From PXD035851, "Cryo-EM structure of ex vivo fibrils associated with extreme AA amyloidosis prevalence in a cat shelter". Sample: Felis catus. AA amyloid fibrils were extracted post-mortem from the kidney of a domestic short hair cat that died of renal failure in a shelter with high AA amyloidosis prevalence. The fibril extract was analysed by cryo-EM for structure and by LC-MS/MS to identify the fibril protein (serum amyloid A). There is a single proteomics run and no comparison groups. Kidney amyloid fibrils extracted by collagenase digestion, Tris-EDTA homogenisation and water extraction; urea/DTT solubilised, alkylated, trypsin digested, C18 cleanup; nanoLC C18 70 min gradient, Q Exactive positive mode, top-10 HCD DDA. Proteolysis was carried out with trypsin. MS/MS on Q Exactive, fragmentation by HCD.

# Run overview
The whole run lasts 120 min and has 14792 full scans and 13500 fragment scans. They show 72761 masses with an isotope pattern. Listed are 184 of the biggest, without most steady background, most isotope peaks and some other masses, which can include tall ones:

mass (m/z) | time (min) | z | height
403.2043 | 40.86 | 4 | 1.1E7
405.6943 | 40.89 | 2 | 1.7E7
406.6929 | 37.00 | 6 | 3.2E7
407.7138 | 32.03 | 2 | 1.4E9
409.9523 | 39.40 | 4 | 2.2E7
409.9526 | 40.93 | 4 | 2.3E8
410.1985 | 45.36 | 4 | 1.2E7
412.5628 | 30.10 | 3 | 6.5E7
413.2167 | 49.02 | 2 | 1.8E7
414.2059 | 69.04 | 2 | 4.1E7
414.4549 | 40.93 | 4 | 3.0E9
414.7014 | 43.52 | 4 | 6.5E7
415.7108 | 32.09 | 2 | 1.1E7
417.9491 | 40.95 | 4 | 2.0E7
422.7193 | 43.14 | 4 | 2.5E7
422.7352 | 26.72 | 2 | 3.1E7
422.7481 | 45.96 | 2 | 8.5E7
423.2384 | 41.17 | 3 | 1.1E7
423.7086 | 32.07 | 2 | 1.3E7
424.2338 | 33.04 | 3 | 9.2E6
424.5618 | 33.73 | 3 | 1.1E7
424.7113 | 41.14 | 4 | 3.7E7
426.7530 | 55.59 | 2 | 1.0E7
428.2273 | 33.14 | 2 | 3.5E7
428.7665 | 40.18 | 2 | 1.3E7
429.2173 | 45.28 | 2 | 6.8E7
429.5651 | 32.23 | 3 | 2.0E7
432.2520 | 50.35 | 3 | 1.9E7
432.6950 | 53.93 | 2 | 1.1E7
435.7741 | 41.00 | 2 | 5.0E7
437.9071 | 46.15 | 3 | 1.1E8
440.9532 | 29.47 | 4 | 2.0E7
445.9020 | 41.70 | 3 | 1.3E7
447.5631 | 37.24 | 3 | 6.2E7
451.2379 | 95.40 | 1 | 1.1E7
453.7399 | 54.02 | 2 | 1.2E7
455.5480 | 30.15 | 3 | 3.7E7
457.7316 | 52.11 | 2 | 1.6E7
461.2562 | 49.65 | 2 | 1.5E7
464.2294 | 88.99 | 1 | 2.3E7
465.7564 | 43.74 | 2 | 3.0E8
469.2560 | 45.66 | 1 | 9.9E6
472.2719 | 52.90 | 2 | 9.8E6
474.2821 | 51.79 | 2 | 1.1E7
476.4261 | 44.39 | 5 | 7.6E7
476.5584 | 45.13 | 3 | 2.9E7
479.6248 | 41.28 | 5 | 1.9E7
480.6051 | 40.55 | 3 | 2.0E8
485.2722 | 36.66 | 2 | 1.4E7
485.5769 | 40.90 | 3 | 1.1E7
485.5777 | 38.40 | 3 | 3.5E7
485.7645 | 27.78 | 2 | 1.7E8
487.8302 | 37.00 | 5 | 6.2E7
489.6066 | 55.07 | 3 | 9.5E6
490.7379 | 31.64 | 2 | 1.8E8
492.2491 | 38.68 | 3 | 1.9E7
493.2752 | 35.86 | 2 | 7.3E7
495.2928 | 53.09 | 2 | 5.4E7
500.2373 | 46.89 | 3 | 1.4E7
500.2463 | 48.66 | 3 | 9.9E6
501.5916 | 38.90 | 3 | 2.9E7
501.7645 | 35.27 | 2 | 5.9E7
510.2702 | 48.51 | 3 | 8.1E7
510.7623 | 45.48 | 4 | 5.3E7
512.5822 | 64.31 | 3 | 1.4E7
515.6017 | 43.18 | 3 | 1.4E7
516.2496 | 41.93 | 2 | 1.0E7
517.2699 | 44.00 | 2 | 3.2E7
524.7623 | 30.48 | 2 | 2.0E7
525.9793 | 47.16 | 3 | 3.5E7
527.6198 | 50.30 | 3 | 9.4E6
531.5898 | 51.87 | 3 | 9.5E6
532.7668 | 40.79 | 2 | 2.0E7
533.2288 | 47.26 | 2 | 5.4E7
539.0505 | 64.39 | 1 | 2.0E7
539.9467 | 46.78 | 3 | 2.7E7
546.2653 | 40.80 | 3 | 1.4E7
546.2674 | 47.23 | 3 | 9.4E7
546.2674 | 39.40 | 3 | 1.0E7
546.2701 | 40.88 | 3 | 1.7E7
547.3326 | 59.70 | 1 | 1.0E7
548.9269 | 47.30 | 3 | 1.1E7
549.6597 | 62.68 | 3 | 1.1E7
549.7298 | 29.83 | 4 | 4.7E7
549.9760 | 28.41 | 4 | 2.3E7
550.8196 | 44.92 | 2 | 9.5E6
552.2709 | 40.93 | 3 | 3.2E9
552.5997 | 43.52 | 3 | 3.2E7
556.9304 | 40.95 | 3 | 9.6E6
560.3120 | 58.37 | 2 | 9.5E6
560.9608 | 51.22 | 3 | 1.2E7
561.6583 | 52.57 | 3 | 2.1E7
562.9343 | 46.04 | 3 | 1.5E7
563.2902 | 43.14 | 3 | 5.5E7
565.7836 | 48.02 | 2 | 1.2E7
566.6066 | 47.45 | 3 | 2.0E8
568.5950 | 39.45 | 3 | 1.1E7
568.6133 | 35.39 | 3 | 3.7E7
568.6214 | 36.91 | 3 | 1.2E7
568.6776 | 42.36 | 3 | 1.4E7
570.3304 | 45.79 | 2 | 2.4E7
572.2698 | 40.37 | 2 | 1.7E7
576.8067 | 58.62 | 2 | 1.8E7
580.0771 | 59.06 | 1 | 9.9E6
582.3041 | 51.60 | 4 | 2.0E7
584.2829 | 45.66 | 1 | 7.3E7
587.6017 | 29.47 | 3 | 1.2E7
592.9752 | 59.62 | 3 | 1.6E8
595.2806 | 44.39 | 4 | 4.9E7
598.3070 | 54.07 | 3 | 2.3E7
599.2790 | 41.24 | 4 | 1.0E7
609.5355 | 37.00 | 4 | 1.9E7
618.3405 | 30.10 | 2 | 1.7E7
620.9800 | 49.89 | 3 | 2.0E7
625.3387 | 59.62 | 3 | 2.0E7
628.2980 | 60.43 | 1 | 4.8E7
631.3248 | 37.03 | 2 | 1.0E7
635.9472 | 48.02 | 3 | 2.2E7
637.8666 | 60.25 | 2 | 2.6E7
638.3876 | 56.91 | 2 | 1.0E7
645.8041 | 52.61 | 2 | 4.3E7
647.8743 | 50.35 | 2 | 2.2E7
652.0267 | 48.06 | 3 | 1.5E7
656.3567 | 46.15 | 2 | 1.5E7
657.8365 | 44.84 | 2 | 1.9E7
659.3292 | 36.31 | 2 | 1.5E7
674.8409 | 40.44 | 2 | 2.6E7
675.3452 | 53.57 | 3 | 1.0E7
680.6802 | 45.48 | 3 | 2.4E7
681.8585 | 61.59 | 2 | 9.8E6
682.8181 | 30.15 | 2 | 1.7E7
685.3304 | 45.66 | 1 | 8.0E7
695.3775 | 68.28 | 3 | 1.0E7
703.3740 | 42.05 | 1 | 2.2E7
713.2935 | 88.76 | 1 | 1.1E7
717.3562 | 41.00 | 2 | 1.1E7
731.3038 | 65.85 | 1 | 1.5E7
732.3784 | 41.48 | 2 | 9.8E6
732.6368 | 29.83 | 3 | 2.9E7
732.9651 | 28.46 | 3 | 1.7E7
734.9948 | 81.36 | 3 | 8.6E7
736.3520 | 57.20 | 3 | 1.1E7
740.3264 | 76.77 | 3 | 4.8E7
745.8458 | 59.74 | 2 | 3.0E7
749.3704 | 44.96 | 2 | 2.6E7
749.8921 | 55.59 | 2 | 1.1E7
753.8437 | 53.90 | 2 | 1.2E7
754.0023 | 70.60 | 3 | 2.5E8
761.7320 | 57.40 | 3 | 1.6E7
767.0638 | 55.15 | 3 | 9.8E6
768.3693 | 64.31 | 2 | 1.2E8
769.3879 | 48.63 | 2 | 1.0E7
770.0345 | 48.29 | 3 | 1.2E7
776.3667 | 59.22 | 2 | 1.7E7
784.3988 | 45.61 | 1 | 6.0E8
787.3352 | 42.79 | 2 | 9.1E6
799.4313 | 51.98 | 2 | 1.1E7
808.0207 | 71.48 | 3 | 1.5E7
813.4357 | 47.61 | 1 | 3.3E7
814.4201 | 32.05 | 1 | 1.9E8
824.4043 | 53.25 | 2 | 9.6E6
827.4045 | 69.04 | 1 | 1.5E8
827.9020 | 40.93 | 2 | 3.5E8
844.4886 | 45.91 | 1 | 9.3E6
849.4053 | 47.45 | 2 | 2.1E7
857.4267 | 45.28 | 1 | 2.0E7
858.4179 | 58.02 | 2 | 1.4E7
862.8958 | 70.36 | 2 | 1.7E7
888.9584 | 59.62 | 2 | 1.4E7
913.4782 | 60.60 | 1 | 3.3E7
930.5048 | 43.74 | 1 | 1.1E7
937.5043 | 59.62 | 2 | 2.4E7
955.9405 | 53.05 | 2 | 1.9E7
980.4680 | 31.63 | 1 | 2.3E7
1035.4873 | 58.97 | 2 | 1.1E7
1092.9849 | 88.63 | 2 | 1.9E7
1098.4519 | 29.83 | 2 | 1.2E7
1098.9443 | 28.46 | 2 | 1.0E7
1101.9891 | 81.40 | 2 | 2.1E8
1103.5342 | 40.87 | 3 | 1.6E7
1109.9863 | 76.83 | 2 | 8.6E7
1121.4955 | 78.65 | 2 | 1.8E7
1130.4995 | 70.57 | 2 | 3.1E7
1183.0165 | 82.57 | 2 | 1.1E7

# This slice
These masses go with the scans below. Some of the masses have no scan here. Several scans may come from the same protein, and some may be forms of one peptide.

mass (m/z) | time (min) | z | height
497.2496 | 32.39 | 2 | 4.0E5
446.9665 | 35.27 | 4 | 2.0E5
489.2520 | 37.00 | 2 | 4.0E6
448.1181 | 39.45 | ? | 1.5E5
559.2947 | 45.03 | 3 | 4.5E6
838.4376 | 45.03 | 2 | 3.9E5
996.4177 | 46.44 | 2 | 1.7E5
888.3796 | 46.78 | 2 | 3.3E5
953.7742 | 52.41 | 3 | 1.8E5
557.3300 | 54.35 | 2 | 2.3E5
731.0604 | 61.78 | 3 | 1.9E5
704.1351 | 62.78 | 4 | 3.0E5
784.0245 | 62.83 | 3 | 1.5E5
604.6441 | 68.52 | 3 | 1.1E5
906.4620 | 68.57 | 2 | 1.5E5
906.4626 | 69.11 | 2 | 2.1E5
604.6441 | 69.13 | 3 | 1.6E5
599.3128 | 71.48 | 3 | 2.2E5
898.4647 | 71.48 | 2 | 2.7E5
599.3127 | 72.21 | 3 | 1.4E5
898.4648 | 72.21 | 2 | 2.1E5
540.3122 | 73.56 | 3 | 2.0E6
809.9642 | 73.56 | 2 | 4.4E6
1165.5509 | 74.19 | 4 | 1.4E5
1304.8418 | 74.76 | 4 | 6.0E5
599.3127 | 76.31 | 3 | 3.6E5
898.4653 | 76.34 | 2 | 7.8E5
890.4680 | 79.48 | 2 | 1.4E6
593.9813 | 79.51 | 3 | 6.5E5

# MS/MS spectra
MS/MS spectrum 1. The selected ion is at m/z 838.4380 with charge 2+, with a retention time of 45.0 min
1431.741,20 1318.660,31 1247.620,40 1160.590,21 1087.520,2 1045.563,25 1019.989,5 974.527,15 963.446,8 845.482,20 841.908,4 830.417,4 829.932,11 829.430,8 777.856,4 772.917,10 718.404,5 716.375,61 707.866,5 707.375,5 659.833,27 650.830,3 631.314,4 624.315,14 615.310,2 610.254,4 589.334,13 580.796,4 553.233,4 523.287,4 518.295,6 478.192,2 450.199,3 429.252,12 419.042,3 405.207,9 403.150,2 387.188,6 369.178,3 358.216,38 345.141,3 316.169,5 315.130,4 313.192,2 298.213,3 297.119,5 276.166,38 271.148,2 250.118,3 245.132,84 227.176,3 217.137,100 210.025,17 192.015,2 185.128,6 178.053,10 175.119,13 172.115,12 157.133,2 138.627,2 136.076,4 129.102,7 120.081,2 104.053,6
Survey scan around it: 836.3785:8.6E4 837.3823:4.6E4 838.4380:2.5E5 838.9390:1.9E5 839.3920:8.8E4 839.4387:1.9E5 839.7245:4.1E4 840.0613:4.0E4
Fragment ions:
ion	m/z
M immonium	104.05
int. LA-CO	157.13
y1	175.12
int. LA	185.13
a2	217.14
int. IL	227.18
b2	245.13
y2	276.17
int. ILA	298.21
int. ASDA	345.14
b3	358.22
int. LASD	387.19
y3	405.21
b4	429.25
y4	518.30
y9²⁺	523.29
y10²⁺	580.80
y5	589.33
y11-H2O²⁺	615.31
y11²⁺	624.32
b6	631.31
y12-H2O²⁺	650.83
y12²⁺	659.83
y13-H2O²⁺	707.38
y13-NH3²⁺	707.87
y13²⁺	716.38
y14²⁺	772.92
p-H2O²⁺	829.43
p-NH3²⁺	829.93
y7	845.48
y8	974.53
y9	1045.56
y10	1160.59
y11	1247.62
y12	1318.66
y13	1431.74
Likeliest peptide: MILASDAEKQALETR
Probability correct: 0.99

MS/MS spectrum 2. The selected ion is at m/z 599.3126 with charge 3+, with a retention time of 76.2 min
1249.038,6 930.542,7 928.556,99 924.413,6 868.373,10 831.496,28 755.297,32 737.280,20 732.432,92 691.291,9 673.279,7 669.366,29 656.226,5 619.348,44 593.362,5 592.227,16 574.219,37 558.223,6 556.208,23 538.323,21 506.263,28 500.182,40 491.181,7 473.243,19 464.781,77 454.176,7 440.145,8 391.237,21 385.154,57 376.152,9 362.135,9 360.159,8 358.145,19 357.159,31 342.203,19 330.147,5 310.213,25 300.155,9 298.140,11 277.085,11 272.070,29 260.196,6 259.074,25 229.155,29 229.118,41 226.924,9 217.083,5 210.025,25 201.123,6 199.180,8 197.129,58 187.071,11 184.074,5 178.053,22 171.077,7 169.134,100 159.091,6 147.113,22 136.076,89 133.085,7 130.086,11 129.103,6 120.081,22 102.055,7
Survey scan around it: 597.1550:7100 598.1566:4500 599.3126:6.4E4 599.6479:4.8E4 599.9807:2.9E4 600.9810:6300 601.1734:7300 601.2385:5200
Fragment ions:
ion	m/z
a1	102.06
y1-H2O	129.10
y1-NH3	130.09
Y immonium	136.08
y1	147.11
int. PV-CO	169.13
int. PV	197.13
int. LD-CO	201.12
int. DT	217.08
int. LD	229.12
b2-H2O	259.07
y2	260.20
b2	277.09
int. LPV	310.21
int. ILD	342.20
b3-H2O	358.15
int. LDM	360.16
b3	376.15
y3	391.24
y8²⁺	464.78
int. ILDM	473.24
b4	491.18
y4	506.26
int. PVILD	538.32
b5-H2O	574.22
b5	592.23
y5	619.35
int. PVILDM	669.37
b6-CH4SO	691.29
y6	732.43
b6-H2O	737.28
b6	755.30
y7	831.50
b7	868.37
y8	928.56
Likeliest peptide: EM[Oxidation]VDTYLPVILDMIK
Probability correct: 0.99

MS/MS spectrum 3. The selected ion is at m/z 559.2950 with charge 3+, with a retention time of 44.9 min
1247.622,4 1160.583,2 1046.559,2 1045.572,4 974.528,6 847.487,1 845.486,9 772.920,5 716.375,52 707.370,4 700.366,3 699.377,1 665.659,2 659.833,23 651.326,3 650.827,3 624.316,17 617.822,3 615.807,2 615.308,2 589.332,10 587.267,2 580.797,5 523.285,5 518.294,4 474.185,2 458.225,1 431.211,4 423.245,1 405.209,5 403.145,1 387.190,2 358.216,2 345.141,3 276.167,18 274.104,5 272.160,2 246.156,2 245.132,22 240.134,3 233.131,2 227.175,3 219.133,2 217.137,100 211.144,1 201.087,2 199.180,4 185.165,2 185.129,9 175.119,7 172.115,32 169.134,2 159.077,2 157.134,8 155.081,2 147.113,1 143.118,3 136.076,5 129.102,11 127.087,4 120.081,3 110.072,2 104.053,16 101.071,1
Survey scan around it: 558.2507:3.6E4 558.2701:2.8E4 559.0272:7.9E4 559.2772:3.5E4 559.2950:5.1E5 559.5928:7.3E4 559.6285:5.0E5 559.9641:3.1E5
Same neutral mass as scan 1, at another charge and at about the same time. Recurring here: scan 1's y9²⁺, y10, y10²⁺, y11, y11²⁺, y12²⁺, y13²⁺ and y14²⁺.
Fragment ions:
ion	m/z
Q immonium	101.07
M immonium	104.05
int. LA-CO	157.13
int. AS	159.08
y1	175.12
int. LA	185.13
int. IL-CO	199.18
int. AE	201.09
a2	217.14
int. IL	227.18
b2	245.13
int. LAS	272.16
int. ASD	274.10
y2	276.17
int. ASDA	345.14
b3	358.22
int. LASD	387.19
int. SDAE	403.15
y3	405.21
y7²⁺	423.25
y4	518.29
y9²⁺	523.29
y10²⁺	580.80
y5	589.33
y11-H2O²⁺	615.31
y11-NH3²⁺	615.81
y11²⁺	624.32
y12-H2O²⁺	650.83
y12-NH3²⁺	651.33
y12²⁺	659.83
y6-H2O	699.38
y6-NH3	700.37
y13-H2O²⁺	707.37
y13²⁺	716.38
y14²⁺	772.92
y7	845.49
y8	974.53
y9	1045.57
y10	1160.58
y11	1247.62
Likeliest peptide: MILASDAEKQALETR
Probability correct: 0.99

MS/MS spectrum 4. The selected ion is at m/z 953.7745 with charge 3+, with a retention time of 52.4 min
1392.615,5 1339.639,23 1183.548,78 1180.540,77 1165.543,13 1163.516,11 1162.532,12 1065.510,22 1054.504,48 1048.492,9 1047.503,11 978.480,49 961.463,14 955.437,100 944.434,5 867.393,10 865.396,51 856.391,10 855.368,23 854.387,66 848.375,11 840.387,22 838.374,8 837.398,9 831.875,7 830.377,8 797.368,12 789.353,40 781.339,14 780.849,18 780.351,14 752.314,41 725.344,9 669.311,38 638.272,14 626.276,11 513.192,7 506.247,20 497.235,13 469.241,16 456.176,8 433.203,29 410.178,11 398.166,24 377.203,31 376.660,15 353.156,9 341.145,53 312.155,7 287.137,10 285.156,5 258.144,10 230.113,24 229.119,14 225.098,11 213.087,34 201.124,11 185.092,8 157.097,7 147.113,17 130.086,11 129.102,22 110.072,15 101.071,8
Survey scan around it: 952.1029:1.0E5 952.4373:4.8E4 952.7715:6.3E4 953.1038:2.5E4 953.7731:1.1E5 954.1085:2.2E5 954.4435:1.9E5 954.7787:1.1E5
Fragment ions:
ion	m/z
Q immonium	101.07
H immonium	110.07
y1-H2O	129.10
y1-NH3	130.09
y1	147.11
int. GV	157.10
int. DP-CO	185.09
int. LS	201.12
int. DP	213.09
b2	225.10
int. VE	229.12
y2-H2O	258.14
int. QGV	285.16
int. TGQ	287.14
int. PDQ	341.15
b3	353.16
b7²⁺	376.66
y3	377.20
int. PDQG	398.17
b4	410.18
b8²⁺	433.20
int. DPDQ	456.18
int. PDQGV	497.24
y4	506.25
int. PDQGVE	626.28
b6	638.27
y5	669.31
y13-H2O²⁺	725.34
b7	752.31
b15²⁺	789.35
y6	797.37
b16-NH3²⁺	830.38
y15-NH3²⁺	831.88
a8	837.40
y15²⁺	840.39
b8-NH3	848.38
y7	854.39
b8	865.40
b18-NH3²⁺	944.43
y8	955.44
b9-NH3	961.46
b9	978.48
b10-H2O	1047.50
b10-NH3	1048.49
y9	1054.50
b10	1065.51
b11-H2O	1162.53
b11-NH3	1163.52
y10-H2O	1165.54
b11	1180.54
y10	1183.55
y12	1339.64
b13	1392.62
Likeliest peptide: HSQGPMNLLSDPDQGVEVTGQYETEK
Probability correct: 0.99

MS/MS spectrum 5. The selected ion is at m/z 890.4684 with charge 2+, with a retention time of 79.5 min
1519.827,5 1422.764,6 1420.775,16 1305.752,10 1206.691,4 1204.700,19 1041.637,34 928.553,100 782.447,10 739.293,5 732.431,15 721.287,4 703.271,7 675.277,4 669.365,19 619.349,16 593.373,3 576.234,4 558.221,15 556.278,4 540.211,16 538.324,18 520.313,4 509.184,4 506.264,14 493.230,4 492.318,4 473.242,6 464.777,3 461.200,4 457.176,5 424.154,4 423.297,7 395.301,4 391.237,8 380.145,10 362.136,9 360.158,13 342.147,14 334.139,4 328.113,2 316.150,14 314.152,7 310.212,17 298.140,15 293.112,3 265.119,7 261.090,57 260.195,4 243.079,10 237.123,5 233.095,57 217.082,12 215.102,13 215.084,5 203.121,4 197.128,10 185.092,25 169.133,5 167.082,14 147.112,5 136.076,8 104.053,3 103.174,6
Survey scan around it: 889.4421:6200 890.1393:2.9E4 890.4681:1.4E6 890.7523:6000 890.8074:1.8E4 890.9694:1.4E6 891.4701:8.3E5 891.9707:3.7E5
Against scan 2, this peptide measures about 15.99 Da lighter. The peaks in common include scan 2's y1, y2, y3, y4, y5, y6, y8 and y8²⁺. Shifted by that mass: that scan's b2 to 261.09, b3 to 360.16, b5 to 576.23, b6 to 739.29.
Fragment ions:
ion	m/z
M immonium	104.05
Y immonium	136.08
y1	147.11
int. PV-CO	169.13
int. PV	197.13
int. VD	215.10
int. DT	217.08
a2	233.10
int. TY-CO	237.12
b2-H2O	243.08
y2	260.20
b2	261.09
int. TY	265.12
int. VDT-H2O	298.14
int. LPV	310.21
int. VDT	316.15
b3-H2O	342.15
b3	360.16
int. DTY-H2O	362.14
int. DTY	380.15
y3	391.24
int. LPVI	423.30
b4-H2O	457.18
y8²⁺	464.78
int. ILDM	473.24
int. DTYL	493.23
y4	506.26
int. PVILD	538.32
b5-H2O	558.22
b5	576.23
y5	619.35
int. PVILDM	669.37
b6-H2O	721.29
y6	732.43
b6	739.29
y8	928.55
y9	1041.64
y10	1204.70
y11	1305.75
y12	1420.78
Likeliest peptide: EMVDTYLPVILDMIK
Probability correct: 0.99

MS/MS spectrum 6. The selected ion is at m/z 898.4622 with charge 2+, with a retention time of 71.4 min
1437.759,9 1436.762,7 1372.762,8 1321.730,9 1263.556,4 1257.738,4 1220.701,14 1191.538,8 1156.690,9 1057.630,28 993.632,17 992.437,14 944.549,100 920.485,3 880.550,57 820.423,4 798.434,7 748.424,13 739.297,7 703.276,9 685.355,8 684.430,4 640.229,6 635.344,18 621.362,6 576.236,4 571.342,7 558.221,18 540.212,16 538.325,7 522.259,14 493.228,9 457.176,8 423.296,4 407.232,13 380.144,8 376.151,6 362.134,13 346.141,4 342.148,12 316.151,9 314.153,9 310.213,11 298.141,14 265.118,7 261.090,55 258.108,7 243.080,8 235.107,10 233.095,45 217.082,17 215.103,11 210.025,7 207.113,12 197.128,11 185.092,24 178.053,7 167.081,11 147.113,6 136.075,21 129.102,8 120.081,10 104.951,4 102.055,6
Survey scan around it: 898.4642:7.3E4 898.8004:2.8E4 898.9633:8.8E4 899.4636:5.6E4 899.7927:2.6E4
Against scan 5, this peptide measures about 15.99 Da heavier. The peaks in common include scan 5's b2, b5, b6 and y1. Shifted by that mass: scan 5's y3 to 407.23, y4 to 522.26, y5 to 635.34, y6 to 748.42, y8 to 944.55.
Fragment ions:
ion	m/z
a1	102.06
y1-H2O	129.10
Y immonium	136.08
y1	147.11
int. PV	197.13
int. VD	215.10
int. DT	217.08
a2	233.10
b2-H2O	243.08
b2	261.09
int. TY	265.12
int. VDT-H2O	298.14
int. LPV	310.21
int. VDT	316.15
b3-H2O	342.15
int. MVD	346.14
int. DTY-H2O	362.13
int. LDM[Oxidation]	376.15
int. DTY	380.14
y3	407.23
int. LPVI	423.30
b4-H2O	457.18
int. DTYL	493.23
y4	522.26
int. PVILD	538.33
b5-H2O	558.22
y5-CH4SO	571.34
b5	576.24
y5	635.34
y6-CH4SO	684.43
int. PVILDM[Oxidation]	685.36
b6	739.30
y6	748.42
y8-CH4SO	880.55
y8	944.55
y9-CH4SO	993.63
y9	1057.63
y10	1220.70
y11-CH4SO	1257.74
y12	1436.76
y12 13C	1437.76
Likeliest peptide: EMVDTYLPVILDM[Oxidation]IK
Probability correct: 0.99

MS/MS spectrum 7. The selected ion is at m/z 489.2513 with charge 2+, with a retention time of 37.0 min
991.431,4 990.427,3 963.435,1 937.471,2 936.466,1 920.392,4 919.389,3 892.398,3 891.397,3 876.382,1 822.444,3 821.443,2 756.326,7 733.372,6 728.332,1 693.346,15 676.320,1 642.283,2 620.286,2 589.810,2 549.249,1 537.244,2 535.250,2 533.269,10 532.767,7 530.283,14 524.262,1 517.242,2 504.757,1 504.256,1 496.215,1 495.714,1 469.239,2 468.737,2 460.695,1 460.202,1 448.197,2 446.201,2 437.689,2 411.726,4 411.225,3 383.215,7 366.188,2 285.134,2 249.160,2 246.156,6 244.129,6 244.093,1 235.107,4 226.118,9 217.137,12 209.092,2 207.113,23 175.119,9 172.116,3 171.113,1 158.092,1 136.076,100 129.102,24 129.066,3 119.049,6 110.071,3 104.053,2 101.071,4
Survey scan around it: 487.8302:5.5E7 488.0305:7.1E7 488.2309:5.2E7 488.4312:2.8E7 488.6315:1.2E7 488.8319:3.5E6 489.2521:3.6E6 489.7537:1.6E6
Relative to scan 1, the neutral mass is about 698.37 Da lighter. Moved by the same mass: that scan's y11 to 549.25 (y5 here), y12 to 620.29 (y6 here), y13 to 733.37 (y7 here).
Fragment ions:
ion	m/z
M immonium	104.05
y1-H2O	129.10
a2	217.14
y5	549.25
y6	620.29
y7	733.37
Likeliest peptide: MILASDAEK
Probability correct: 0.90

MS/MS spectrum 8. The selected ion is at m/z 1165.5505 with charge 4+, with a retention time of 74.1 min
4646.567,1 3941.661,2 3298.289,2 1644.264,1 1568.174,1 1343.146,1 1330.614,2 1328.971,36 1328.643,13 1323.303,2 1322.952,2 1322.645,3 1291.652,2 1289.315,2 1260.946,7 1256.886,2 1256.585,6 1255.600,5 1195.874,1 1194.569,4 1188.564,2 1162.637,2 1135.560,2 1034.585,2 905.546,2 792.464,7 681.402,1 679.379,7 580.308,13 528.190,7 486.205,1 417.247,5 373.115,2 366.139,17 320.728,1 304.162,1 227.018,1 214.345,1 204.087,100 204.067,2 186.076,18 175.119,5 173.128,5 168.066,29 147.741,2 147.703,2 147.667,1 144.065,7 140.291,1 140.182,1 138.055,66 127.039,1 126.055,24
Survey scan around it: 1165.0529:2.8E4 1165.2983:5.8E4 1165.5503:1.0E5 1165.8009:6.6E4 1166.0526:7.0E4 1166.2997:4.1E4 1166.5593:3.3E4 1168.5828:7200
Fragment ions:
ion	m/z
HexNAc fragment oxonium	138.06
HexNAc fragment oxonium	144.07
HexNAc-2H2O oxonium	168.07
a2	173.13
y1	175.12
HexNAc-H2O oxonium	186.08
HexNAc oxonium	204.09
y2	304.16
HexHexNAc oxonium	366.14
int. PC[Carbamidomethyl]D	373.12
y3	417.25
int. LPC[Carbamidomethyl]D	486.21
Hex2HexNAc oxonium	528.19
y4	580.31
y5	679.38
y6	792.46
y7	905.55
y8	1034.59
y9	1162.64
Y0³⁺	1260.95
Y1³⁺	1328.64
Y1³⁺ 13C	1328.97
Likeliest peptide: SLPC[Carbamidomethyl]DIC[Carbamidomethyl]KDVITAAGDMLKDNATEQEILVYLER, glycosylated (about 876 Da of glycan, composition uncertain), taking the precursor as the M+2 isotope peak
Probability correct: 0.90

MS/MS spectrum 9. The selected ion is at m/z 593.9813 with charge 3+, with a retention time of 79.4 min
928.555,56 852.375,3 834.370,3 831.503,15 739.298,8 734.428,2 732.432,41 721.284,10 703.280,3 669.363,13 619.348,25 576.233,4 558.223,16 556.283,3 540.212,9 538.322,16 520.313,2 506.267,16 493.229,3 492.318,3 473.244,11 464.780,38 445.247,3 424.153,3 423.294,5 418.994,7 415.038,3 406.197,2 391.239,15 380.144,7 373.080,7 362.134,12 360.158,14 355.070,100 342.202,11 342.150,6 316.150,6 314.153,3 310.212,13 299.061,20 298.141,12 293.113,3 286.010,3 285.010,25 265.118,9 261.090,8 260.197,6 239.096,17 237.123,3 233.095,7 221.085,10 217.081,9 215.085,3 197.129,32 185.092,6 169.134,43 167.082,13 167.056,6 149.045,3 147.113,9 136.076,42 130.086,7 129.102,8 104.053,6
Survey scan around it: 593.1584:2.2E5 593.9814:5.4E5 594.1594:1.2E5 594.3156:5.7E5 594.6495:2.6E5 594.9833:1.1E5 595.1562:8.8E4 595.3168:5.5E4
The same neutral mass as scan 5, in a different charge state and at about the same time. Recurring here: scan 5's y1, y2, y3, y4, y5, y6, y8 and y8²⁺.
Fragment ions:
ion	m/z
M immonium	104.05
y1-H2O	129.10
y1-NH3	130.09
Y immonium	136.08
y1	147.11
int. PV-CO	169.13
int. PV	197.13
int. DT	217.08
a2	233.10
int. TY-CO	237.12
y2	260.20
b2	261.09
int. TY	265.12
int. VDT-H2O	298.14
int. LPV	310.21
int. VDT	316.15
b3-H2O	342.15
int. ILD	342.20
b3	360.16
int. DTY-H2O	362.13
int. DTY	380.14
y3	391.24
int. LPVI	423.29
y8²⁺	464.78
int. ILDM	473.24
int. DTYL	493.23
y4	506.27
int. PVILD	538.32
b5-H2O	558.22
b5	576.23
y5	619.35
int. PVILDM	669.36
b6-H2O	721.28
y6	732.43
b6	739.30
y7	831.50
b7-H2O	834.37
b7	852.38
y8	928.56
Likeliest peptide: EMVDTYLPVILDMIK
Probability correct: 0.99

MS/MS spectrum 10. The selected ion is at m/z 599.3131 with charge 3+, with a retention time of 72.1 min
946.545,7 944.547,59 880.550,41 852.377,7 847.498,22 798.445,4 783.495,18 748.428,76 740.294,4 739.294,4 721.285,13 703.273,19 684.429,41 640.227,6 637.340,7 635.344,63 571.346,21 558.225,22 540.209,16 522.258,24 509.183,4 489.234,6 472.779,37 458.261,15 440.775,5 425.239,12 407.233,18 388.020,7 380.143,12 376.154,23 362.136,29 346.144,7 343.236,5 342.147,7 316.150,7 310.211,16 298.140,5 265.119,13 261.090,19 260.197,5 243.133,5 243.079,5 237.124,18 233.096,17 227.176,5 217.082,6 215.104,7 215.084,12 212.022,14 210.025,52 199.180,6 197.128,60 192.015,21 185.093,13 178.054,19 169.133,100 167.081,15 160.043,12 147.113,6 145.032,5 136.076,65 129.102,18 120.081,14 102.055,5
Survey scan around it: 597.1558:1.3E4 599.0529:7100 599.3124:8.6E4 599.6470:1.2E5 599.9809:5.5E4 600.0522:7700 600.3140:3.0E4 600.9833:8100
The same neutral mass as scan 6, in a different charge state. Shared peaks include that scan's b2, b6, y1, y3, y4, y5, y6 and y8.
Fragment ions:
ion	m/z
a1	102.06
y1-H2O	129.10
Y immonium	136.08
y1	147.11
a2	233.10
b2-H2O	243.08
y2	260.20
b2	261.09
int. VDT-H2O	298.14
int. LPV	310.21
int. VDT	316.15
b3-H2O	342.15
y3-CH4SO	343.24
int. MVD	346.14
int. DTY-H2O	362.14
int. LDM[Oxidation]	376.15
int. DTY	380.14
y3	407.23
y8-CH4SO²⁺	440.78
y4-CH4SO	458.26
y8²⁺	472.78
int. ILDM[Oxidation]	489.23
y4	522.26
b5-H2O	558.23
y5-CH4SO	571.35
y5	635.34
y6-CH4SO	684.43
b6-H2O	721.29
b6	739.29
y6	748.43
y7-CH4SO	783.50
y7	847.50
b7	852.38
y8-CH4SO	880.55
y8	944.55
Likeliest peptide: EMVDTYLPVILDM[Oxidation]IK
Probability correct: 0.99

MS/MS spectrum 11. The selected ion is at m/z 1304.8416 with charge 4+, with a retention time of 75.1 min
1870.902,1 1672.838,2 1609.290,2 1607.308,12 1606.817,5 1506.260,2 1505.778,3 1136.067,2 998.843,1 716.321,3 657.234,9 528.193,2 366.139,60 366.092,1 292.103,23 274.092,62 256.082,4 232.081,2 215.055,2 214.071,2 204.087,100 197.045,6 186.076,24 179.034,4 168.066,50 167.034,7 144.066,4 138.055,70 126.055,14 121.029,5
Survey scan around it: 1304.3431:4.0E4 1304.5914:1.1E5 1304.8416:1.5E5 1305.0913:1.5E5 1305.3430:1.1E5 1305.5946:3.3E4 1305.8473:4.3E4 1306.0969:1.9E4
Fragment ions: none
Likeliest peptide: unassigned

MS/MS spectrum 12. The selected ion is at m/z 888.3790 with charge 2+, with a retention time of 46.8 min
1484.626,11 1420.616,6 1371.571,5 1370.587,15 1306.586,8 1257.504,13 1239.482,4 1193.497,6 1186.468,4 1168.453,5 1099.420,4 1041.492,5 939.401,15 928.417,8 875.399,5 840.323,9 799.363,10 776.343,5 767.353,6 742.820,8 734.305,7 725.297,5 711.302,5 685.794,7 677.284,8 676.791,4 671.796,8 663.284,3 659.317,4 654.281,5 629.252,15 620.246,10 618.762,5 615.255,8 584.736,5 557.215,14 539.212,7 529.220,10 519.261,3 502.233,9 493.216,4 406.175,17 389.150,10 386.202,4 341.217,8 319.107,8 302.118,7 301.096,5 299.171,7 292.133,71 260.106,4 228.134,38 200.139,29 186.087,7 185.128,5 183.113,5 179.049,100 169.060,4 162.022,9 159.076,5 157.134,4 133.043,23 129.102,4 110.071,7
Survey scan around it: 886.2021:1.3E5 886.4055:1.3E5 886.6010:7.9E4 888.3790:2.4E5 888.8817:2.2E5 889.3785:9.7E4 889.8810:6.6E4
Fragment ions:
ion	m/z
H immonium	110.07
C(cam) immonium	133.04
int. AL-CO	157.13
int. SA	159.08
b2-NH3	169.06
y1	179.05
int. AL	185.13
b2	186.09
int. LN-CO	200.14
int. LN	228.13
int. VC[Carbamidomethyl]	260.11
y2	292.13
int. ALN	299.17
int. C[Carbamidomethyl]SA-H2O	301.10
int. C[Carbamidomethyl]SA	319.11
int. LNL	341.22
int. SALN	386.20
y3-NH3	389.15
y3	406.18
b5-CH4SO	493.22
y4-NH3	502.23
y4	519.26
a5	529.22
b5	557.22
b11-H2O²⁺	584.74
b12-H2O²⁺	620.25
b12²⁺	629.25
y6-H2O	659.32
b13-H2O²⁺	676.79
b13-NH3²⁺	677.28
b13²⁺	685.79
b14-NH3²⁺	734.31
b14²⁺	742.82
b15²⁺	799.36
b8	840.32
b9-CH4SO	875.40
b9	939.40
b10	1099.42
b11-H2O	1168.45
b11	1186.47
b12-CH4SO	1193.50
b12-H2O	1239.48
b12	1257.50
b13-CH4SO	1306.59
b13	1370.59
b14	1484.63
Likeliest peptide: GQM[Oxidation]SHPGEVC[Carbamidomethyl]SALNLC[Carbamidomethyl]
Probability correct: 0.95

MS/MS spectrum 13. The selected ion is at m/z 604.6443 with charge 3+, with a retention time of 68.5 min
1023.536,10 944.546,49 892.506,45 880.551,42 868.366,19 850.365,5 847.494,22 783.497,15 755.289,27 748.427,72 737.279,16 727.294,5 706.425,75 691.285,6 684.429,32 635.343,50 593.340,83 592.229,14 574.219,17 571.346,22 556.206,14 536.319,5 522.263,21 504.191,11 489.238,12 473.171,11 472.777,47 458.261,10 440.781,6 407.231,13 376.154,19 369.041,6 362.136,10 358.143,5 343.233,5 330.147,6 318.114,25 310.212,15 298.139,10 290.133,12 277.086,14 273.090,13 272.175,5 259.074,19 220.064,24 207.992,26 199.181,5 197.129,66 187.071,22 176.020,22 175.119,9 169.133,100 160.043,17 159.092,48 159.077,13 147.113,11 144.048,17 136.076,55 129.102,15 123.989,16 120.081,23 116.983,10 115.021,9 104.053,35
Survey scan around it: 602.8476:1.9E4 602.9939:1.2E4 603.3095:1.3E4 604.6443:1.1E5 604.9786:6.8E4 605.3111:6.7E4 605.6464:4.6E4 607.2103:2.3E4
Relative to scan 10, this peptide measures about 15.99 Da heavier. Recurring here: that scan's y1, y3, y4, y5, y6, y7, y8 and y8²⁺. Moved by the same mass: that scan's b2 to 277.09, b6 to 755.29, b7 to 868.37.
Fragment ions:
ion	m/z
M immonium	104.05
y1-H2O	129.10
Y immonium	136.08
y1	147.11
b2-H2O	259.07
b2	277.09
int. LPV	310.21
y3-CH4SO	343.23
b3-H2O	358.14
int. M[Oxidation]VD	362.14
b3	376.15
y3	407.23
y8-CH4SO²⁺	440.78
y4-CH4SO	458.26
y8²⁺	472.78
b4-H2O	473.17
int. ILDM[Oxidation]	489.24
y4	522.26
y5-CH4SO	571.35
b5-H2O	574.22
b5	592.23
y5	635.34
y6-CH4SO	684.43
a6	727.29
b6-H2O	737.28
y6	748.43
b6	755.29
y7-CH4SO	783.50
y7	847.49
b7-H2O	850.37
b7	868.37
y8-CH4SO	880.55
y8	944.55
Likeliest peptide: EM[Oxidation]VDTYLPVILDM[Oxidation]IK
Probability correct: 0.99

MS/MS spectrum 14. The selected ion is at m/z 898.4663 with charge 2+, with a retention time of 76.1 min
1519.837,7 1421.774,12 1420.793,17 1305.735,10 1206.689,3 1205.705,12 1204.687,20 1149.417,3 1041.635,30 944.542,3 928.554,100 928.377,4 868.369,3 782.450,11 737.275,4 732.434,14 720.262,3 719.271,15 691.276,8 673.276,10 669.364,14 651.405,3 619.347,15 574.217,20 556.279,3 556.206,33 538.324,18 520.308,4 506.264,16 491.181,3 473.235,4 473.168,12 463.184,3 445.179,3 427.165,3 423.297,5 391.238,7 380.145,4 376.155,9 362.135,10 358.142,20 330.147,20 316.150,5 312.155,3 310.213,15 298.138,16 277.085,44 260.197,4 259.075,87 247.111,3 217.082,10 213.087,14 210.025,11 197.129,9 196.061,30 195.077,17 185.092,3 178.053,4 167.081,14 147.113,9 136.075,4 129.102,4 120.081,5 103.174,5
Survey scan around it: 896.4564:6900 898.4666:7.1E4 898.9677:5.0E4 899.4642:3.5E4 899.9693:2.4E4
Same neutral mass as scan 2, in a different charge state and at about the same time. Shared peaks include scan 2's b7, y1, y2, y3, y4, y5, y6 and y8.
Fragment ions:
ion	m/z
y1-H2O	129.10
Y immonium	136.08
y1	147.11
int. PV	197.13
b2-CH4SO	213.09
int. DT	217.08
int. M[Oxidation]V	247.11
b2-H2O	259.08
y2	260.20
b2	277.09
int. VDT-H2O	298.14
int. LPV	310.21
b3-CH4SO	312.16
int. VDT	316.15
b3-H2O	358.14
int. M[Oxidation]VD	362.14
b3	376.16
int. DTY	380.15
y3	391.24
int. LPVI	423.30
a4	463.18
b4-H2O	473.17
b4	491.18
y4	506.26
int. PVILD	538.32
b5-H2O	574.22
y5	619.35
int. PVILDM	669.36
y6	732.43
b6-H2O	737.28
b7	868.37
y8	928.55
y9	1041.64
y10	1204.69
y11	1305.74
y12	1420.79
y13	1519.84
Likeliest peptide: EM[Oxidation]VDTYLPVILDMIK
Probability correct: 0.99

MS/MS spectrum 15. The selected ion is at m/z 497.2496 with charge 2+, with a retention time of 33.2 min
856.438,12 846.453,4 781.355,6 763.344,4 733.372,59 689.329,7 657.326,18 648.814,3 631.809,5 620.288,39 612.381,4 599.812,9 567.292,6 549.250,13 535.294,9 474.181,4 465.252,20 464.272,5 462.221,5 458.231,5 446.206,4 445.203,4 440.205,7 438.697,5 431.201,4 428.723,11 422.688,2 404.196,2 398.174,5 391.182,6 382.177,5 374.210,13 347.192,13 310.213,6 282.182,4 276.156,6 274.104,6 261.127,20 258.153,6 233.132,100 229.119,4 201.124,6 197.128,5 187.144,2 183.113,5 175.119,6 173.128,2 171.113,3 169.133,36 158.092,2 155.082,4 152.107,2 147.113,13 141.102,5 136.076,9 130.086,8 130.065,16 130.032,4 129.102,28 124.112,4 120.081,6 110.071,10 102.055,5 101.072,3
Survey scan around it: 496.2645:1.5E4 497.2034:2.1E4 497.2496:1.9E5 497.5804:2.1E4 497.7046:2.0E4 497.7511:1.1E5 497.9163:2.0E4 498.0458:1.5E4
Compared with scan 7, the neutral mass is about 16.00 Da heavier. The peaks in common include scan 7's y5, y6 and y7.
Fragment ions:
ion	m/z
E immonium	102.06
y1-H2O	129.10
y1-NH3	130.09
y1	147.11
b2-CH4SO	197.13
a2	233.13
b2	261.13
int. ASD	274.10
y2	276.16
b3-CH4SO	310.21
y3	347.19
b3	374.21
y4	462.22
p-CH4SO²⁺	465.25
y5	549.25
y6	620.29
y7	733.37
y8	846.45
Likeliest peptide: M[Oxidation]ILASDAEK
Probability correct: 0.99

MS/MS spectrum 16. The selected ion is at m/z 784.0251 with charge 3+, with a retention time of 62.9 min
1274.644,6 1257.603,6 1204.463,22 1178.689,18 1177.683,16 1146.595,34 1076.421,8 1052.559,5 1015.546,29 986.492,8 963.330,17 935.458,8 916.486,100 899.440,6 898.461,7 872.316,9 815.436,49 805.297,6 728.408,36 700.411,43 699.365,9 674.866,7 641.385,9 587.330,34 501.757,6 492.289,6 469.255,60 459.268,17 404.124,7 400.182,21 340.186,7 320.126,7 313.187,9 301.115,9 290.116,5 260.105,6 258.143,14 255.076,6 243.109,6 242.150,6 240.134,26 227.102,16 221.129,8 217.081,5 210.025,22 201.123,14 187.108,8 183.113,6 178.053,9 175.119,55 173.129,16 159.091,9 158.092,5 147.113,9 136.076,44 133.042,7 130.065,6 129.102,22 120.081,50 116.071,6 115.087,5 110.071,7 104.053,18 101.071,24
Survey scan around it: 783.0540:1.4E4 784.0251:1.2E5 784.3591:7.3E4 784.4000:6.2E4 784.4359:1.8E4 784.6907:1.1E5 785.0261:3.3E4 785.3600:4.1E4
Fragment ions:
ion	m/z
a2	101.07
M immonium	104.05
C(cam) immonium	133.04
a3	158.09
int. VT-CO	173.13
y1	175.12
int. VT-H2O	183.11
int. VT	201.12
int. TD	217.08
int. IQ	242.15
int. QN	243.11
int. VC[Carbamidomethyl]	260.11
b4	301.12
b5	400.18
int. C[Carbamidomethyl]QD	404.12
y4	459.27
y5	587.33
y6	700.41
y7	815.44
y8	916.49
b9	963.33
y9	1015.55
b10	1076.42
y10	1146.60
b11	1204.46
y11	1274.64
Likeliest peptide: AGGDVC[Carbamidomethyl]QDC[Carbamidomethyl]IQMVTDIQNAVR
Probability correct: 0.99

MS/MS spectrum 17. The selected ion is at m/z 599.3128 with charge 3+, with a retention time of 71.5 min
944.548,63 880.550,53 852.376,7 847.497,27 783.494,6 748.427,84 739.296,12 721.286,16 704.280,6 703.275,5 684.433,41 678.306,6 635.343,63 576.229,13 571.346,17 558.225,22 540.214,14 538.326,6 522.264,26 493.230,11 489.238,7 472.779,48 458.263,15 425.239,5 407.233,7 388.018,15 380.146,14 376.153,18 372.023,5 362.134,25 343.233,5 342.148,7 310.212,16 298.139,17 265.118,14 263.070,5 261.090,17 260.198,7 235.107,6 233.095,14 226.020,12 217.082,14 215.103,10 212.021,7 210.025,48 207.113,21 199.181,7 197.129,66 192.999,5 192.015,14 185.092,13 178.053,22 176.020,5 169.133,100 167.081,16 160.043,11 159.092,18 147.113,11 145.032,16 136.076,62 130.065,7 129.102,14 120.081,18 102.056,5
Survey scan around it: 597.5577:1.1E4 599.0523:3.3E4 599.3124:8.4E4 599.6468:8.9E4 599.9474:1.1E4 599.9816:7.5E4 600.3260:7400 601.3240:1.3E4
Same precursor as scan 10. The peaks in common include scan 10's y2, y3, y4, y5, y6, y7, y8 and y8²⁺.
Fragment ions:
ion	m/z
a1	102.06
y1-H2O	129.10
Y immonium	136.08
y1	147.11
a2	233.10
y2	260.20
b2	261.09
int. LPV	310.21
b3-H2O	342.15
y3-CH4SO	343.23
int. DTY-H2O	362.13
int. LDM[Oxidation]	376.15
int. DTY	380.15
y3	407.23
y4-CH4SO	458.26
y8²⁺	472.78
int. ILDM[Oxidation]	489.24
int. DTYL	493.23
y4	522.26
int. PVILD	538.33
b5-H2O	558.23
y5-CH4SO	571.35
b5	576.23
y5	635.34
y6-CH4SO	684.43
b6-H2O	721.29
b6	739.30
y6	748.43
y7-CH4SO	783.49
y7	847.50
b7	852.38
y8-CH4SO	880.55
y8	944.55
Likeliest peptide: EMVDTYLPVILDM[Oxidation]IK
Probability correct: 0.99

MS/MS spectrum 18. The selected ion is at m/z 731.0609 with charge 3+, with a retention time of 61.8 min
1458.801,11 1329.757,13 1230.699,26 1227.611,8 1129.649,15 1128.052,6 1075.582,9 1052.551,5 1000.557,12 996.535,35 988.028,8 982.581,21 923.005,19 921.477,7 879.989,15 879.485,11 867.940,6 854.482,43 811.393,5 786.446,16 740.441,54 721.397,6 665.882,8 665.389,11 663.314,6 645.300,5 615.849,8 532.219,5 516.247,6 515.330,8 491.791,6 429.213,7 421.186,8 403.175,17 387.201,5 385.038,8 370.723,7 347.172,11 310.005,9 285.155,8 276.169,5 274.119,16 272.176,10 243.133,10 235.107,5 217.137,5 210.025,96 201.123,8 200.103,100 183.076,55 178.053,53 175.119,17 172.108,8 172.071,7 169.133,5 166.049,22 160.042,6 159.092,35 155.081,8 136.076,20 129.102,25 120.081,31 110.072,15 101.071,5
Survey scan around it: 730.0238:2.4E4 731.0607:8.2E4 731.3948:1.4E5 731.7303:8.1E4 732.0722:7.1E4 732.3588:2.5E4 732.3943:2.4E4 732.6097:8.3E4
Fragment ions:
ion	m/z
Q immonium	101.07
F immonium	120.08
W immonium	159.09
a2	172.11
y1	175.12
b2-NH3	183.08
b2	200.10
int. VT	201.12
int. FS	235.11
int. IE	243.13
int. SW	274.12
int. FK	276.17
b3	347.17
y6²⁺	370.72
int. SWI	387.20
int. FSW-H2O	403.18
int. FSW	421.19
int. WIE	429.21
y8²⁺	491.79
y4	515.33
int. SWIE	516.25
y10²⁺	615.85
y11²⁺	665.39
y12-NH3²⁺	721.40
y6	740.44
y13²⁺	786.45
y7	854.48
y14²⁺	879.49
y14²⁺ 13C	879.99
y15²⁺	923.01
y8	982.58
y16-NH3²⁺	988.03
y16²⁺	996.54
y9	1129.65
y10	1230.70
y11	1329.76
y12	1458.80
Likeliest peptide: AQFSWIEVTFKNPQLQVR
Probability correct: 0.99

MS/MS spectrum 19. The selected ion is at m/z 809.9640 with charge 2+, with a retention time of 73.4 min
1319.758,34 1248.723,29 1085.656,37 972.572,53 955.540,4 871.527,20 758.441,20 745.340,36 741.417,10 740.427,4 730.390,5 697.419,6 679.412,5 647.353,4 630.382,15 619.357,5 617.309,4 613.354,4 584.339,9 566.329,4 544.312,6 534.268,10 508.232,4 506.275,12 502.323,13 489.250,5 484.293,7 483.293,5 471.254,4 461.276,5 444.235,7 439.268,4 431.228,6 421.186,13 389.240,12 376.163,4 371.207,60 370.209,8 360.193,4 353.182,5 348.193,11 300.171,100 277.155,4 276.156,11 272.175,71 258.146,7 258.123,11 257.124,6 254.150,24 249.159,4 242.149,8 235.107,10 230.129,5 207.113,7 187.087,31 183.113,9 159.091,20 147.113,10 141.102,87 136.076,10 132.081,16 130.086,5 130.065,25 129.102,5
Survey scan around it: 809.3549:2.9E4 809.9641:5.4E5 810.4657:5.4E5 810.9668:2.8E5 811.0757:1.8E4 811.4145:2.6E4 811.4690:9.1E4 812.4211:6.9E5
Fragment ions:
ion	m/z
y1-H2O	129.10
y1-NH3	130.09
Y immonium	136.08
y1	147.11
W immonium	159.09
int. AY-CO	207.11
int. WA-CO	230.13
int. AY	235.11
int. IQ	242.15
int. YL-CO	249.16
int. QQ	257.12
int. WA	258.12
y2-H2O	258.15
a2	272.18
y2	276.16
int. YL	277.16
b2	300.17
int. AYL	348.19
int. IQQ	370.21
b3	371.21
y3	389.24
int. WAY	421.19
int. TIQQ	471.25
int. IQQL	483.29
y4	502.32
a4	506.28
b4	534.27
y5-NH3	613.35
a5	619.36
y5	630.38
b5	647.35
b6-H2O	730.39
y6-H2O	740.43
y6-NH3	741.42
y6	758.44
y7	871.53
y8-NH3	955.54
y8	972.57
y9	1085.66
y10	1248.72
y11	1319.76
Likeliest peptide: LWAYLTIQQLLEK
Probability correct: 0.99

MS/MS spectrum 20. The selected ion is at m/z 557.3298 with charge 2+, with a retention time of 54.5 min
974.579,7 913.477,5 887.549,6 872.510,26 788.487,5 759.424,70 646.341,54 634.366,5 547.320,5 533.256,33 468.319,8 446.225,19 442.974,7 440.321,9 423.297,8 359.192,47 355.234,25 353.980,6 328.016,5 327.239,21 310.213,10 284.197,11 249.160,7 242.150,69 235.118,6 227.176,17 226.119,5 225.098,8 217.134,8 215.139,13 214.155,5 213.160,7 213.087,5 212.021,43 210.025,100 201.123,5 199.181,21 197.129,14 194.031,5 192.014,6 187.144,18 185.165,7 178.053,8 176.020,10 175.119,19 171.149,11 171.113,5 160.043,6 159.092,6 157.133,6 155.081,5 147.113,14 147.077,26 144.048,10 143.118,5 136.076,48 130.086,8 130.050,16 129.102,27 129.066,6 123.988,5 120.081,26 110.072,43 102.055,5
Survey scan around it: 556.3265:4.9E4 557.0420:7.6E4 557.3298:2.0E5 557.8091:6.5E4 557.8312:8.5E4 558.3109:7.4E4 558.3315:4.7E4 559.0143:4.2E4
Fragment ions:
ion	m/z
b2	129.07
y1-H2O	129.10
y1-NH3	130.09
y1	147.11
a3	214.16
b3	242.15
int. GLL	284.20
a4	327.24
b4	355.23
y3	359.19
a5	440.32
y4	446.23
b5	468.32
y5	533.26
y6	646.34
y7	759.42
y8	872.51
Likeliest peptide: AGLLLLSSPDK
Probability correct: 0.99

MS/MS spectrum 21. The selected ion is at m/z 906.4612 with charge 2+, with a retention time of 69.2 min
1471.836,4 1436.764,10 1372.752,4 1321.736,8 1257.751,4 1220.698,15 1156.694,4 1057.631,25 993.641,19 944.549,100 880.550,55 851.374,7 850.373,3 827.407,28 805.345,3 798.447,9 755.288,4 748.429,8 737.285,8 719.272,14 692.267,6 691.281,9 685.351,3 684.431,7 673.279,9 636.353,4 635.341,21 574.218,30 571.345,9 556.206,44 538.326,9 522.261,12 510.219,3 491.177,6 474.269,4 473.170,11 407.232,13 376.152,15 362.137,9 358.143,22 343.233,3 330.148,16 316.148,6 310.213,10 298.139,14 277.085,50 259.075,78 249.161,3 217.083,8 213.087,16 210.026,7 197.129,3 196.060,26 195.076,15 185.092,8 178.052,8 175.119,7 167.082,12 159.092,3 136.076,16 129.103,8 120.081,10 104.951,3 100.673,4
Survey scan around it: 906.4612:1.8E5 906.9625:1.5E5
The same neutral mass as scan 13, in a different charge state. Shared peaks include scan 13's b2, b3, b6, y3, y4, y5, y6 and y8.
Fragment ions:
ion	m/z
y1-H2O	129.10
Y immonium	136.08
int. PV	197.13
b2-CH4SO	213.09
int. DT	217.08
b2-H2O	259.08
b2	277.09
int. VDT-H2O	298.14
int. LPV	310.21
int. VDT	316.15
y3-CH4SO	343.23
b3-H2O	358.14
int. M[Oxidation]VD	362.14
b3	376.15
y3	407.23
b4-H2O	473.17
b4	491.18
y4	522.26
int. PVILD	538.33
y5-CH4SO	571.35
b5-H2O	574.22
y5	635.34
y6-CH4SO	684.43
b6-H2O	737.29
y6	748.43
b6	755.29
b7-H2O	850.37
y8-CH4SO	880.55
y8	944.55
y9	1057.63
y10-CH4SO	1156.69
y10	1220.70
y11-CH4SO	1257.75
y11	1321.74
y12	1436.76
y13-CH4SO	1471.84
Likeliest peptide: EM[Oxidation]VDTYLPVILDM[Oxidation]IK
Probability correct: 0.99

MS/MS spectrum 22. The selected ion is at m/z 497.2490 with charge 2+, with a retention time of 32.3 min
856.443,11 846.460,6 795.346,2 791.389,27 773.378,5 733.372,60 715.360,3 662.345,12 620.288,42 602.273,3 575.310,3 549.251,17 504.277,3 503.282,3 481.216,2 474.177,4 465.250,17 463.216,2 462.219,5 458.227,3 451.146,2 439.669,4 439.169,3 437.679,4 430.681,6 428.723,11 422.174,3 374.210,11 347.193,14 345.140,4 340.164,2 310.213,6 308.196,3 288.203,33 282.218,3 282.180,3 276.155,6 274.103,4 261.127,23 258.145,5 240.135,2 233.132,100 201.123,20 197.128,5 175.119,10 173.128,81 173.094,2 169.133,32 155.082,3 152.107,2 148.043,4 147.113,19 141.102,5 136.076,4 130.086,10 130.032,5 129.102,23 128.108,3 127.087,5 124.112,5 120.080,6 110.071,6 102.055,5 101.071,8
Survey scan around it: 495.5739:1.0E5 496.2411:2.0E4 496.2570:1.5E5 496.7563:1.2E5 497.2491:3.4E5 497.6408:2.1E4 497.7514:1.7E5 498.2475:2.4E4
Same precursor as scan 15. Recurring here: scan 15's y1, y2, y3, y4, y5, y6, y7 and y8.
Fragment ions:
ion	m/z
E immonium	102.06
y1-H2O	129.10
y1-NH3	130.09
y1	147.11
b2-CH4SO	197.13
a2	233.13
y2-H2O	258.15
b2	261.13
int. ASD	274.10
y2	276.16
b3-CH4SO	310.21
int. ASDA	345.14
y3	347.19
b3	374.21
y4	462.22
p-CH4SO²⁺	465.25
y5	549.25
y6-H2O	602.27
y6	620.29
y7-H2O	715.36
y7	733.37
y8	846.46
Likeliest peptide: M[Oxidation]ILASDAEK
Probability correct: 0.99
Another precursor seems to contribute: TVESATDIR/2 at m/z 496.26, with y1 175.12, b2 201.12, y2 288.20, y4 504.28, y5 575.31, y6 662.35, y7 791.39

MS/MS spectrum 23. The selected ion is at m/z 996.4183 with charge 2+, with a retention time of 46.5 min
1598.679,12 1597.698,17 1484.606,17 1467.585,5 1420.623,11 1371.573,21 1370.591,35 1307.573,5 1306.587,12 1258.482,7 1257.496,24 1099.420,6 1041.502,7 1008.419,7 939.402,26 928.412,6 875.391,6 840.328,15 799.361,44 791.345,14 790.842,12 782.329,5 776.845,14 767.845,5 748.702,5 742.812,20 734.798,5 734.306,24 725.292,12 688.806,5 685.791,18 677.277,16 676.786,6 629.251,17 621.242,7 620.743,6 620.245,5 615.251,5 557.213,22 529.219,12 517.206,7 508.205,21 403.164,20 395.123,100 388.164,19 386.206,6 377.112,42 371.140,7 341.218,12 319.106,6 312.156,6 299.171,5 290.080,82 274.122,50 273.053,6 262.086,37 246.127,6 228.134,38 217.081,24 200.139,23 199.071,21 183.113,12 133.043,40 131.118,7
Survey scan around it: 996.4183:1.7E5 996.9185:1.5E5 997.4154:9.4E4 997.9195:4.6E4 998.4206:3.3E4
Compared with scan 12, the neutral mass is about 216.08 Da heavier. The peaks in common include scan 12's b10, b12, b12²⁺, b13, b13²⁺, b14, b14²⁺ and b15²⁺. Moved by the same mass: scan 12's y1 to 395.12 (y3 here), y2 to 508.21 (y4 here).
Fragment ions:
ion	m/z
C(cam) immonium	133.04
int. LN-CO	200.14
y2-H2O	217.08
int. LN	228.13
int. LC[Carbamidomethyl]-CO	246.13
int. C[Carbamidomethyl]E-CO	262.09
int. LC[Carbamidomethyl]	274.12
int. C[Carbamidomethyl]E	290.08
int. ALN	299.17
int. C[Carbamidomethyl]SA	319.11
int. LNL	341.22
y3-H2O	377.11
int. NLC[Carbamidomethyl]	388.16
y3	395.12
int. LC[Carbamidomethyl]E	403.16
y4	508.21
int. NLC[Carbamidomethyl]E	517.21
a5	529.22
b5	557.21
b12-H2O²⁺	620.25
b12-NH3²⁺	620.74
b12-NH3²⁺ 13C	621.24
b12²⁺	629.25
b13-H2O²⁺	676.79
b13-NH3²⁺	677.28
b13²⁺	685.79
b14-NH3²⁺	734.31
b14²⁺	742.81
b15-NH3²⁺	790.84
b15-NH3²⁺ 13C	791.35
b15²⁺	799.36
b8	840.33
y8-H2O	875.39
b9	939.40
b10	1099.42
b12	1257.50
b13-CH4SO	1306.59
b13	1370.59
b14-CH4SO	1420.62
b14-NH3	1467.59
b14	1484.61
b15	1597.70
Likeliest peptide: GQM[Oxidation]SHPGEVC[Carbamidomethyl]SALNLC[Carbamidomethyl]ES
Probability correct: 0.85

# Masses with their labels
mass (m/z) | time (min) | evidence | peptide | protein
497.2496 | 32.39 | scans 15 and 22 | M[Oxidation]ILASDAEK | ITIH4
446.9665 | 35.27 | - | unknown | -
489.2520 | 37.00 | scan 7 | MILASDAEK | ITIH4
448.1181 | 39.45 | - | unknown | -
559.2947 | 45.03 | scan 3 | MILASDAEKQALETR | ITIH4
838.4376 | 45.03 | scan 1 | MILASDAEKQALETR | ITIH4
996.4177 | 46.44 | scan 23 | GQM[Oxidation]SHPGEVC[Carbamidomethyl]SALNLC[Carbamidomethyl]ES | PSAP
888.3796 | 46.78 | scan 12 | GQM[Oxidation]SHPGEVC[Carbamidomethyl]SALNLC[Carbamidomethyl] | PSAP
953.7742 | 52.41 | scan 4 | HSQGPMNLLSDPDQGVEVTGQYETEK | ITIH4
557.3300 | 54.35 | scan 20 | AGLLLLSSPDK | ITIH4
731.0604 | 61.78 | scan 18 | AQFSWIEVTFKNPQLQVR | ITIH4
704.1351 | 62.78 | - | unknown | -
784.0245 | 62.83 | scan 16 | AGGDVC[Carbamidomethyl]QDC[Carbamidomethyl]IQMVTDIQNAVR | PSAP
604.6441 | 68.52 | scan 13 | EM[Oxidation]VDTYLPVILDM[Oxidation]IK | PSAP
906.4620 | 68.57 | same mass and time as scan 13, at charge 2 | EM[Oxidation]VDTYLPVILDM[Oxidation]IK | PSAP
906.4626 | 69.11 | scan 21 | EM[Oxidation]VDTYLPVILDM[Oxidation]IK | PSAP
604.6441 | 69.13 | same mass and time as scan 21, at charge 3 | EM[Oxidation]VDTYLPVILDM[Oxidation]IK | PSAP
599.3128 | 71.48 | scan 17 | EMVDTYLPVILDM[Oxidation]IK | PSAP
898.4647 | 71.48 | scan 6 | EMVDTYLPVILDM[Oxidation]IK | PSAP
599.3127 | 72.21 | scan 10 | EMVDTYLPVILDM[Oxidation]IK | PSAP
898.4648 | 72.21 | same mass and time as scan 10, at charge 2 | EMVDTYLPVILDM[Oxidation]IK | PSAP
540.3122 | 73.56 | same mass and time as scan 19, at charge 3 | LWAYLTIQQLLEK | ITIH4
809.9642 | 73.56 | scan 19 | LWAYLTIQQLLEK | ITIH4
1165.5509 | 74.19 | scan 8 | SLPC[Carbamidomethyl]DIC[Carbamidomethyl]KDVITAAGDMLKDNATEQEILVYLER plus an N-glycan near 876 Da; its composition is open, taking the precursor as the M+2 isotope peak | PSAP
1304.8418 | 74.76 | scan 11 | unknown | -
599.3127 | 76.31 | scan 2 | EM[Oxidation]VDTYLPVILDMIK | PSAP
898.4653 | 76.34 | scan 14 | EM[Oxidation]VDTYLPVILDMIK | PSAP
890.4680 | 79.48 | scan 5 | EMVDTYLPVILDMIK | PSAP
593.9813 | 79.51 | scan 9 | EMVDTYLPVILDMIK | PSAP

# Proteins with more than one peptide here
- Scans 1, 3, 4, 7, 15, 18, 19, 20 and 22: 6 peptides of Inter-alpha-trypsin inhibitor heavy chain 4 (ITIH4, A0ABI7XZM6). These scans cover residues 601-628, 810-853 and 890-900 of its 988 residues.
- Scans 2, 5, 6, 8, 9, 10, 12, 13, 14, 16, 17, 21 and 23: 5 peptides of Prosaposin (PSAP, A0ABI7YHN0). These scans cover residues 107-139, 155-187 and 240-260 of its 571 residues.